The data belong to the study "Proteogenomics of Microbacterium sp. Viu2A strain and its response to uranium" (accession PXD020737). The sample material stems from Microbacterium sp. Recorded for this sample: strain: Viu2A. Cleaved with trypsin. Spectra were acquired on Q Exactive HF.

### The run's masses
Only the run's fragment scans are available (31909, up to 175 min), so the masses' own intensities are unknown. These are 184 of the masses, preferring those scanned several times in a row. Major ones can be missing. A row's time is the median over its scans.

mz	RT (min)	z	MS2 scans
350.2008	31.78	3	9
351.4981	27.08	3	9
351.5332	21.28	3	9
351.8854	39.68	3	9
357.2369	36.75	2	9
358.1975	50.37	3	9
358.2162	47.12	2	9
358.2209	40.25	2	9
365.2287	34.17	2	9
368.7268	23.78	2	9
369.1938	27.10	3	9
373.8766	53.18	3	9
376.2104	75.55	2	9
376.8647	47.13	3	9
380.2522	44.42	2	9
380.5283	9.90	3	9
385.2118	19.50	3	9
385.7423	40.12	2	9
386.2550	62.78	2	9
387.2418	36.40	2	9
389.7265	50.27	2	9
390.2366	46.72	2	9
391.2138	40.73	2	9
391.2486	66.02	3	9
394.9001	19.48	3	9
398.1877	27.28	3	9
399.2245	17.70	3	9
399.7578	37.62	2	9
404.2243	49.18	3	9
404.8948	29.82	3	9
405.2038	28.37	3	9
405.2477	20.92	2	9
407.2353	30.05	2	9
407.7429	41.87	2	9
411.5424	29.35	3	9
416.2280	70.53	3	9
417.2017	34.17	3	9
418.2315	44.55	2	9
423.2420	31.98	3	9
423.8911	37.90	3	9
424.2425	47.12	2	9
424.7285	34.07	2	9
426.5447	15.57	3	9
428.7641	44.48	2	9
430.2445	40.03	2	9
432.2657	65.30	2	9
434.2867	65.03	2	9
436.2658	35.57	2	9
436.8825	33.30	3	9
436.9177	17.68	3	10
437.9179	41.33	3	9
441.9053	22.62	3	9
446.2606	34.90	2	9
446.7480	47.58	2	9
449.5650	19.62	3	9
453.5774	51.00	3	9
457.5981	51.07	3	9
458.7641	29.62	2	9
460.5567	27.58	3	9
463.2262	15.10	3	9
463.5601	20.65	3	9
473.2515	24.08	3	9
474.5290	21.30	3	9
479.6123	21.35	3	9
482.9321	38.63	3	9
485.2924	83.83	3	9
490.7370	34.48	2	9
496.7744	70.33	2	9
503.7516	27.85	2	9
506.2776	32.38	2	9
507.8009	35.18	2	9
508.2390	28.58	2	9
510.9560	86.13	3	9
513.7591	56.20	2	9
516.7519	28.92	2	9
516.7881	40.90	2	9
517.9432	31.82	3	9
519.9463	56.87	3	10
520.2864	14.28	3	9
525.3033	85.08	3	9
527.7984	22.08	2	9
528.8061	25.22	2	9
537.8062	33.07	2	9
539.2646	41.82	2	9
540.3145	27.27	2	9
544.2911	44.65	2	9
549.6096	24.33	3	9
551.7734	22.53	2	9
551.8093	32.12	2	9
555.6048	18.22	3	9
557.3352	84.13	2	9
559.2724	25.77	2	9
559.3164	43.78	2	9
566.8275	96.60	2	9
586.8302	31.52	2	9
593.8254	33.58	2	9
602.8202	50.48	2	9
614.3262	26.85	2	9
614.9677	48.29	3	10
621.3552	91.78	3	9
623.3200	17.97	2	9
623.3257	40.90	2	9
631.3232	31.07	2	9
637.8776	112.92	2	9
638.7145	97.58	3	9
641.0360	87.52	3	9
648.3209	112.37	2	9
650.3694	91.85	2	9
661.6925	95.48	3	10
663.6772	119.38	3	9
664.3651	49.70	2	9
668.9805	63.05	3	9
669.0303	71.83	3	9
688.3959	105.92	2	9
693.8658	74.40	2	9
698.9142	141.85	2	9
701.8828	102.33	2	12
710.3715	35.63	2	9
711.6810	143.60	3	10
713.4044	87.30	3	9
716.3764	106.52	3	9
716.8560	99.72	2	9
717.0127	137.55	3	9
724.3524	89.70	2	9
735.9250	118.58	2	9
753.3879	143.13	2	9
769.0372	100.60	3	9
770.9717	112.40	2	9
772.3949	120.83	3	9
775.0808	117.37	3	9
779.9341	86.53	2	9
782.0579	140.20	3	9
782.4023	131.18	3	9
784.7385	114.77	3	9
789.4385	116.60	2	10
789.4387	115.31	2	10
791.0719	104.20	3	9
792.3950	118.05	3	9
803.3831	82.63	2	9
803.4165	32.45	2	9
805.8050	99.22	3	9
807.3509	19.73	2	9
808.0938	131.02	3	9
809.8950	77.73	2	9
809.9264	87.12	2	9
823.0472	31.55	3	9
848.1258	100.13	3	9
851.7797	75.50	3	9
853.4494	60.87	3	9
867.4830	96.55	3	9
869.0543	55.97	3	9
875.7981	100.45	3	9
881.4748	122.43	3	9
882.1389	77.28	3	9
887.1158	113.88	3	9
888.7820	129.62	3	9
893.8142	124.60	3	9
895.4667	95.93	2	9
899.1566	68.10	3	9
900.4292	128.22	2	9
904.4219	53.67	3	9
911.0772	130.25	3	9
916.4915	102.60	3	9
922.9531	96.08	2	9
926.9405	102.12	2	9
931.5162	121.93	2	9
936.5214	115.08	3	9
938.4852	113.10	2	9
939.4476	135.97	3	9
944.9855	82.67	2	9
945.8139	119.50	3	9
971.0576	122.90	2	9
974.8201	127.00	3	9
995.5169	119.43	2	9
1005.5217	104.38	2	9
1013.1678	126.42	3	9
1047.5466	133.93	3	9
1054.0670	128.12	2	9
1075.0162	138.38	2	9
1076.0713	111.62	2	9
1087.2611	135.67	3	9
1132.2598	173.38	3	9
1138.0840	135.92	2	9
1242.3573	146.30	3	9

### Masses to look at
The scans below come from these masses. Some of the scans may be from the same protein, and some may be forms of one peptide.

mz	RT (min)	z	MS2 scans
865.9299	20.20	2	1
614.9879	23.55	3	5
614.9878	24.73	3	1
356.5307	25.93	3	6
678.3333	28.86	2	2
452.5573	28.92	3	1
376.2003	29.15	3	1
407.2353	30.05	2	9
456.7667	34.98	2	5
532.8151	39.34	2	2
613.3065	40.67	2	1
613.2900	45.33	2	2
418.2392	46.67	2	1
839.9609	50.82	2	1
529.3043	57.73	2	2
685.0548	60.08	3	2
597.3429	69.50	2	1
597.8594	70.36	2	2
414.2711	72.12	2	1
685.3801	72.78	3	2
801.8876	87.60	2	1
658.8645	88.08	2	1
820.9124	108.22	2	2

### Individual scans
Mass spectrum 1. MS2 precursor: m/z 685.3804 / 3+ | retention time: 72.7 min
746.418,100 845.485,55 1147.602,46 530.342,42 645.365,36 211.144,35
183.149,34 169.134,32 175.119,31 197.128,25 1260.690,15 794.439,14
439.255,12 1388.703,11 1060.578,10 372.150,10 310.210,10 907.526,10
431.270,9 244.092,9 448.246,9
Fragment annotation: none
Peptide call: not identified

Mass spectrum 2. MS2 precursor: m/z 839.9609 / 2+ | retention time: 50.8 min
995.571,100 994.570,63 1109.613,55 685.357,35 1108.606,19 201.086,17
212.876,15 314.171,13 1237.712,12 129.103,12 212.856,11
Fragment annotation: y9 at 994.570, y10 +N at 1108.606, b2 +AE at 201.086, b3 +L at 314.171, b6 +EKN at 685.357
Peptide call: AELEKNPNPEVALVR [0.90]

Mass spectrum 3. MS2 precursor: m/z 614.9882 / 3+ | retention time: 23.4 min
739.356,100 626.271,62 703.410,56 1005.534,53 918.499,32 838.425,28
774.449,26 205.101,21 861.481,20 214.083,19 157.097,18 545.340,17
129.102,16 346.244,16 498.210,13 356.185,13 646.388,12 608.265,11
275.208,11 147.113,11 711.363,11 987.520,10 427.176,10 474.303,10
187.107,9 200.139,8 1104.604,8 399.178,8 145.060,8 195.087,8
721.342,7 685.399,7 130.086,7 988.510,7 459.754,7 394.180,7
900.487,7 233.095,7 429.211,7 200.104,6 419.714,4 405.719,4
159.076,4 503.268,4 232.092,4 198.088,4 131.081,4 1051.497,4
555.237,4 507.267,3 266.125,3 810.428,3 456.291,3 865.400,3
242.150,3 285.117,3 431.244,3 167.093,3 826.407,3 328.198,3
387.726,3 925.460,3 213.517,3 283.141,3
Fragment annotation: y1 +K at 147.113, y2 +K at 275.208, y3 +A at 346.244, y4 +Q at 474.303, y5 +A at 545.340, y6 +T at 646.388, y7 +G at 703.410, y8 +A at 774.449, y8(2+) at 387.726, y9 +S at 861.481, y9(2+) at 431.244, y10 +G at 918.499, y10(2+) at 459.754, y11 +S at 1005.534, y11(2+) at 503.268, y12 +V at 1104.604, b2 +TM at 233.095, b4 +GH at 427.176, b5 +A at 498.210, b6 +G at 555.237, b7 +A at 626.271, b8 +I at 739.356, b9 +V at 838.425, b9(2+) at 419.714, b10 +S at 925.460, y1-H2O at 129.102, y1-NH3 at 130.086, y4-H2O at 456.291, y7-H2O at 685.399, y10-H2O at 900.487, y11-H2O at 987.520, y11-NH3 at 988.510, b7-H2O at 608.265, b8-H2O at 721.342, b12-H2O at 1051.497, a2 at 205.101, a8 at 711.363, a9 at 810.428, internal SA-CO at 131.081, internal SG at 145.060, internal SA at 159.076, internal GH-CO at 167.093, internal VS at 187.107, internal GH at 195.087, internal AQ at 200.104, internal AK at 200.139, internal SGS-H2O at 214.083, internal SGS at 232.092, internal GAI at 242.150, internal GHA at 266.125, internal QAK at 328.198
Peptide call: TMGHAGAIVSGSAGTAQAKK [0.99]

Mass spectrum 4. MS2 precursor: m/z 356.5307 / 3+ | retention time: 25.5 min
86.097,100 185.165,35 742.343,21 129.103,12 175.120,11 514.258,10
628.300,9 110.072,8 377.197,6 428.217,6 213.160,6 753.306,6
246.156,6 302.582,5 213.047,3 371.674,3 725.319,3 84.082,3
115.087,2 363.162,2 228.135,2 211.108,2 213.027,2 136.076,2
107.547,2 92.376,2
Fragment annotation: y1 +R at 175.120, y2 +A at 246.156, y3 +M at 377.197, y4 +H at 514.258, y5 +N at 628.300, y6 +N at 742.343, y6(2+) at 371.674, y7(2+) +I at 428.217, b2 +IV at 213.160, y6-NH3 at 725.319, y6-NH3(2+) at 363.162, a2 at 185.165, internal IN at 228.135, imm L/I at 86.097, imm H at 110.072
Peptide call: IVINNHMAR [0.99]

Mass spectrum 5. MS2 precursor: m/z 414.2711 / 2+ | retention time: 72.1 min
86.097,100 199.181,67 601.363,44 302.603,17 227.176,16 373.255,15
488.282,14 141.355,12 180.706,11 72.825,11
Fragment annotation: y3 +VVR at 373.255, y4 +D at 488.282, y5 +I at 601.363, b2 +LL at 227.176, a2 at 199.181, imm L/I at 86.097
Peptide call: LLIDVVR [0.98]

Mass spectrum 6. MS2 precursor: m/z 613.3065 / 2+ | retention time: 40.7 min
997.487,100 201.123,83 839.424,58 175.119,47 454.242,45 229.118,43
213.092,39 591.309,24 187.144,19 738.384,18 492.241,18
Fragment annotation: y1 +R at 175.119, y4 +ETS at 492.241, y5 +V at 591.309, y6 +F at 738.384, y7 +T at 839.424, y9 +GT at 997.487, b2 +VE at 229.118, a2 at 201.123
Peptide call: VEGTTFVETSR [0.99]

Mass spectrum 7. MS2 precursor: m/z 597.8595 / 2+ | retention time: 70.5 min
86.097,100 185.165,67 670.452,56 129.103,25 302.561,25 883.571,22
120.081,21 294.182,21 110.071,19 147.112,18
Fragment annotation: y1 +K at 147.112, y6 at 670.452, y9 +GGV at 883.571, y1-H2O at 129.103, imm L/I at 86.097
Peptide call: VDPGGVPITVIK [0.90]

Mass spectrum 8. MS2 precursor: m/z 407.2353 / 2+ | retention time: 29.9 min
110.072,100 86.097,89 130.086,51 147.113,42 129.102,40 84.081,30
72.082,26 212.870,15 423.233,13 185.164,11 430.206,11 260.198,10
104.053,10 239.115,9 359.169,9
Fragment annotation: y1 +K at 147.113, y2 +L at 260.198, b2 +HT at 239.115, b4 +AL at 423.233, y1-H2O at 129.102, y1-NH3 at 130.086, imm K-NH3 at 84.081, imm L/I at 86.097, imm M at 104.053, imm H at 110.072
Peptide call: HTALMLK [0.99]

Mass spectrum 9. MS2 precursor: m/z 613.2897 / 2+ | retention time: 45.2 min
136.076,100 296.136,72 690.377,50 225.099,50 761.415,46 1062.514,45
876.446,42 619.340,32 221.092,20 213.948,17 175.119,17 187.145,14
Fragment annotation: y1 +R at 175.119, y5 at 619.340, y6 +A at 690.377, y7 +A at 761.415, y8 +D at 876.446, y10 +GE at 1062.514, b2 +YG at 221.092, imm Y at 136.076
Peptide call: YGEDAATELTR [0.99]

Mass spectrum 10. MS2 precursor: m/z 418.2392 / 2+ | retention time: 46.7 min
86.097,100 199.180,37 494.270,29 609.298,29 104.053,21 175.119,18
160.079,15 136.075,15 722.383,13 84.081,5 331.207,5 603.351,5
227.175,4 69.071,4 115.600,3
Fragment annotation: y1 +R at 175.119, y3 +GV at 331.207, y4 +Y at 494.270, y5 +D at 609.298, y6 +L at 722.383, b2 +IL at 227.175, a2 at 199.180, imm L/I at 86.097, imm Y at 136.075
Peptide call: ILDYGVR [0.99]

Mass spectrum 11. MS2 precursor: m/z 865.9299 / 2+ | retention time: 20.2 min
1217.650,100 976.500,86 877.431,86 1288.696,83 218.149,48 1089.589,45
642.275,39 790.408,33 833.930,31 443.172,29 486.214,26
Fragment annotation: y2 +AK at 218.149, y9 at 790.408, y10 +S at 877.431, y11 +V at 976.500, y12 +I at 1089.589, y14 +GA at 1217.650, y15 +A at 1288.696, b4 at 443.172, b7 +AGA at 642.275, precursor-CH4SO(2+) at 833.930
Peptide call: TM[+15.9949]GHAGAIVSGSAGTAQAK [0.90]

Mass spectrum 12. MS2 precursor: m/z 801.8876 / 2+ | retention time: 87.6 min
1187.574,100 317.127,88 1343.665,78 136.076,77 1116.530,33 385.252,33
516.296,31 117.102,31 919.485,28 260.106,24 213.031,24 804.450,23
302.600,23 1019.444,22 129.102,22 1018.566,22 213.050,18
Fragment annotation: y3 +PLR at 385.252, y4 +M at 516.296, y9 at 1116.530, y10 +A at 1187.574, y12 +GV at 1343.665, b2 +VC[+57.0215] at 260.106, b3 +G at 317.127
Peptide call: VC[+57.0215]GVADLEQDMPLR [0.90]

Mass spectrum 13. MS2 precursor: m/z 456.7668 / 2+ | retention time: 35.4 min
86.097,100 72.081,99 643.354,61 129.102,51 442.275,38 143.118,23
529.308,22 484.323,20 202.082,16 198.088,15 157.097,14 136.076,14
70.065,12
Fragment annotation: y4 at 442.275, y5 +S at 529.308, y6 +N at 643.354, b2 +VG at 157.097, a2 at 129.102, internal NS at 202.082, imm P at 70.065, imm V at 72.081, imm L/I at 86.097
Peptide call: VGLNSPVAR [0.99]

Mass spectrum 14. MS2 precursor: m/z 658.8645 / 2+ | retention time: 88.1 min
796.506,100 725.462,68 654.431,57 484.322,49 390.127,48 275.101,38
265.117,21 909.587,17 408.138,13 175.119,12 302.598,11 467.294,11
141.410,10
Fragment annotation: y1 +R at 175.119, y4 +PIV at 484.322, y6 +AV at 654.431, y7 +A at 725.462, y8 +A at 796.506, y9 +I at 909.587, b3 +EYD at 408.138, y4-NH3 at 467.294, b2-H2O at 275.101, b3-H2O at 390.127, a2 at 265.117
Peptide call: EYDIAAAVPIVR [0.99]

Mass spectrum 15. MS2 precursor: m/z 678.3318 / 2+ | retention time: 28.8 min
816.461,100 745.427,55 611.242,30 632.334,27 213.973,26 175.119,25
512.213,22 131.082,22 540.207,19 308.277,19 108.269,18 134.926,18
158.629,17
Fragment annotation: y1 +R at 175.119, y5 at 632.334, y6 +I at 745.427, y7 +A at 816.461, b5 at 540.207, b6 +A at 611.242, a2 at 131.082, a5 at 512.213
Peptide call: SAEDHAIQTVER [0.90]

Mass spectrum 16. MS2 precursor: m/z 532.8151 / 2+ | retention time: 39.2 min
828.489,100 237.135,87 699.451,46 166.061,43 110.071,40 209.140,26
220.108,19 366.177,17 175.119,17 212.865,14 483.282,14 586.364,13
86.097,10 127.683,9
Fragment annotation: y1 +R at 175.119, y5 at 586.364, y6 +L at 699.451, y7 +E at 828.489, y8(2+) +H at 483.282, b2 +VH at 237.135, b3 +E at 366.177, a2 at 209.140, imm L/I at 86.097, imm H at 110.071
Peptide call: VHELLIGQR [0.99]

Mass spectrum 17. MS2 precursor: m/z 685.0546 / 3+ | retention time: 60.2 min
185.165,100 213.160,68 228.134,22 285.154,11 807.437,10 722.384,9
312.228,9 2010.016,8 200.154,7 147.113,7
Fragment annotation: y1 +K at 147.113, y14(2+) at 722.384, y16(2+) +GI at 807.437, b2 +VI at 213.160, b3 +V at 312.228, a2 at 185.165, internal VQ at 228.134, internal VQG at 285.154
Peptide call: VIVQGITGGEGTKHTALMLK [0.90]

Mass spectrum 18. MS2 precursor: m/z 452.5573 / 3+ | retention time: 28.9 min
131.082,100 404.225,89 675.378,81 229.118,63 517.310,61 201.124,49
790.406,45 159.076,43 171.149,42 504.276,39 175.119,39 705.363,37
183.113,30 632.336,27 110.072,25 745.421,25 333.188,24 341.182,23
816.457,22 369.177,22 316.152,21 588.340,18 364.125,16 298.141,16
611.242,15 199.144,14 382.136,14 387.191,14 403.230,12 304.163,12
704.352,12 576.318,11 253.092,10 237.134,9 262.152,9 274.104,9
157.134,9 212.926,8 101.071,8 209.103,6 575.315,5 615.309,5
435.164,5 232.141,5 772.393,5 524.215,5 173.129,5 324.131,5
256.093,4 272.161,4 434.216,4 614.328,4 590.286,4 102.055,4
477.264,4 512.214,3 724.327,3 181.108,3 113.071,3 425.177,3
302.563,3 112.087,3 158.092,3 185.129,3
The same neutral mass as scan 15, in a different charge state and at about the same time. The peaks in common include that scan's b6, y1, y5, y6 and y7.
Fragment annotation: y1 +R at 175.119, y2 +E at 304.163, y3 +V at 403.230, y4 +T at 504.276, y5 +Q at 632.336, y6 +I at 745.421, y7 +A at 816.457, y8(2+) +H at 477.264, b2 +SA at 159.076, b6 at 611.242, b7 +I at 724.327, y1-NH3 at 158.092, y5-H2O at 614.328, y5-NH3 at 615.309, y10-H2O(2+) at 590.286, a2 at 131.082, internal DHA at 324.131, internal EDH-H2O at 364.125, internal EDH at 382.136, imm Q at 101.071, imm E at 102.055, imm H at 110.072, imm R-NH3 at 112.087
Peptide call: SAEDHAIQTVER [0.99]
Probably mixed in: LDSAIATGR (2+, m/z 452.25): b2 at 229.118, y2 at 232.141, b3 at 316.152, y3 at 333.188, y4 at 404.225, y5 at 517.310, y7 at 675.378, y8 at 790.406

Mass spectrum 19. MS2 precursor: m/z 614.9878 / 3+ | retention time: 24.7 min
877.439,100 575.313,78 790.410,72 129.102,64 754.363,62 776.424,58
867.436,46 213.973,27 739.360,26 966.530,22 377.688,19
Relative to scan 11, the neutral mass is about 112.10 Da heavier. Shared peaks include that scan's y9 and y10. Shifted by that mass: scan 11's b7 to 754.363 (b8 here).
Fragment annotation: y6 at 575.313, y9 +GSA at 790.410, y10 +S at 877.439, b8 at 754.363, b8(2+) at 377.688, b9 +I at 867.436, b10 +V at 966.530, y1-H2O at 129.102
Peptide call: KTMGHAGAIVSGSAGTAQAK [0.90]

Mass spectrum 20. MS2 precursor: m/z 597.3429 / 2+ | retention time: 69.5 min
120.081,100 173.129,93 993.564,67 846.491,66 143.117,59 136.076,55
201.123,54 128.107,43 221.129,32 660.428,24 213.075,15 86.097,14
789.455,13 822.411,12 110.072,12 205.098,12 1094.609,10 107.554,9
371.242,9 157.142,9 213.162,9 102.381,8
Fragment annotation: y6 at 660.428, y8 +GE at 846.491, y9 +F at 993.564, y10 +T at 1094.609, b2 +VT at 201.123, a2 at 173.129, internal FG at 205.098, imm L/I at 86.097, imm F at 120.081
Peptide call: VTFGETTVLVK [0.90]

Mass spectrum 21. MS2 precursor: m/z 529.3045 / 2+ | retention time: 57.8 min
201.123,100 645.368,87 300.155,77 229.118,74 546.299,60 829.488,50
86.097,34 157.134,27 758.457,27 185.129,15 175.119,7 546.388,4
Fragment annotation: y1 +R at 175.119, y5 at 546.299, y6 +V at 645.368, y7 +I at 758.457, y8 +A at 829.488, b2 +DI at 229.118, b3 +A at 300.155, a2 at 201.123, internal IA-CO at 157.134, internal IA at 185.129, imm L/I at 86.097
Peptide call: DIAIVGQSVR [0.99]

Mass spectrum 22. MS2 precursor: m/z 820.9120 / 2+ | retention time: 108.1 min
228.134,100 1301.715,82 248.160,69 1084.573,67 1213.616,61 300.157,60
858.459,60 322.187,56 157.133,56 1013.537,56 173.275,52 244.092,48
Fragment annotation: y2 +TK at 248.160, y8 at 1013.537, y9 +A at 1084.573, y10 +E at 1213.616, b2 +LN at 228.134, internal NE at 244.092
Peptide call: LNEAEAFETFLQTK [0.90]

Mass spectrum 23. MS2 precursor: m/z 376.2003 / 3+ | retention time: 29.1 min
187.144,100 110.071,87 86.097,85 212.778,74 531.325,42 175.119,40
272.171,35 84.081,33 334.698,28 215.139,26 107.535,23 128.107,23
Fragment annotation: y1 +R at 175.119, y5 at 531.325, y6(2+) +H at 334.698, b2 +TL at 215.139, a2 at 187.144, imm L/I at 86.097, imm H at 110.071
Peptide call: TLEDHGLVSR [0.90]

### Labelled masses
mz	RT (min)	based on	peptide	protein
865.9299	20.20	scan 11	TM[+15.9949]GHAGAIVSGSAGTAQAK	sucD
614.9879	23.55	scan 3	TMGHAGAIVSGSAGTAQAKK	sucD
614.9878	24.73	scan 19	KTMGHAGAIVSGSAGTAQAK	sucD
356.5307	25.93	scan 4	IVINNHMAR	Multifunctional oxoglutarate decarboxylase/oxoglutarate dehydrogenase thiamine pyrophosphate-binding subunit/dihydrolipoyllysine-residue succinyltransferase subunit (A0AAD3ZZE2)
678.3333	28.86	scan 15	SAEDHAIQTVER	Acyl-CoA thioesterase 2 (A0AAD3X4U4)
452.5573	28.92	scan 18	SAEDHAIQTVER	Acyl-CoA thioesterase 2 (A0AAD3X4U4)
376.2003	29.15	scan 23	TLEDHGLVSR	IclR family transcriptional regulator (A0ACD4B9I3)
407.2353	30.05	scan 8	HTALMLK	sucD
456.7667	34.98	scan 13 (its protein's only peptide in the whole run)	VGLNSPVAR	Amine oxidase domain-containing protein (A0A4Y4BCG7) (rests on one peptide)
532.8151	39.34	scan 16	VHELLIGQR	Multifunctional oxoglutarate decarboxylase/oxoglutarate dehydrogenase thiamine pyrophosphate-binding subunit/dihydrolipoyllysine-residue succinyltransferase subunit (A0AAD3ZZE2)
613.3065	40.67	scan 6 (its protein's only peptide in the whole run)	VEGTTFVETSR	Glycosyltransferase family 2 protein (A0ACD4B2E6) (rests on one peptide)
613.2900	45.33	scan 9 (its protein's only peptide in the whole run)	YGEDAATELTR	Fucose isomerase (A0AAJ5VAQ9) (rests on one peptide)
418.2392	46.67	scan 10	ILDYGVR	MaoC family dehydratase N-terminal domain-containing protein (A0ACD4B3R5)
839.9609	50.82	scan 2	AELEKNPNPEVALVR	Multifunctional oxoglutarate decarboxylase/oxoglutarate dehydrogenase thiamine pyrophosphate-binding subunit/dihydrolipoyllysine-residue succinyltransferase subunit (A0AAD3ZZE2)
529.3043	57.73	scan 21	DIAIVGQSVR	General stress protein 17M-like domain-containing protein (A0AAJ5SK05)
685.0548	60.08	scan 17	VIVQGITGGEGTKHTALMLK	sucD
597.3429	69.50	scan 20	VTFGETTVLVK	MaoC family dehydratase N-terminal domain-containing protein (A0ACD4B3R5)
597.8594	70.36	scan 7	VDPGGVPITVIK	Non-heme iron oxygenase ferredoxin subunit (A0ACD4BAW5)
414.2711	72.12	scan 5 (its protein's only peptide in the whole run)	LLIDVVR	purN (rests on one peptide)
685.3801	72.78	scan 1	no label	-
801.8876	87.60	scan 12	VC[+57.0215]GVADLEQDMPLR	Non-heme iron oxygenase ferredoxin subunit (A0ACD4BAW5)
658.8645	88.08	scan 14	EYDIAAAVPIVR	Histidinol-phosphatase (A0AAD3ZZW1)
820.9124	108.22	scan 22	LNEAEAFETFLQTK	Multifunctional oxoglutarate decarboxylase/oxoglutarate dehydrogenase thiamine pyrophosphate-binding subunit/dihydrolipoyllysine-residue succinyltransferase subunit (A0AAD3ZZE2)

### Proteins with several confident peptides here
- Scans 2, 4, 16 and 22: 4 peptides of Multifunctional oxoglutarate decarboxylase/oxoglutarate dehydrogenase thiamine pyrophosphate-binding subunit/dihydrolipoyllysine-residue succinyltransferase subunit (F6W70_06085, A0AAD3ZZE2, Microbacterium maritypicum). These scans cover residues 158-166, 346-354, 504-517 and 1127-1141 of its 1228 residues.
- Scans 3, 8, 11, 17 and 19: 5 peptides of Succinate--CoA ligase [ADP-forming] subunit alpha (sucD, A0AAJ5VD31, Microbacterium maritypicum). These scans cover residues 11-30 and 252-272 of its 300 residues.
- Scans 7 and 12: 2 peptides of Non-heme iron oxygenase ferredoxin subunit (NMQ05_08070, A0ACD4BAW5, Microbacterium maritypicum). These scans cover residues 6-31 of its 108 residues.
- Scans 10 and 20: 2 peptides of MaoC family dehydratase N-terminal domain-containing protein (NMQ05_14415, A0ACD4B3R5, Microbacterium maritypicum). These scans cover residues 74-80 and 115-125 of its 132 residues.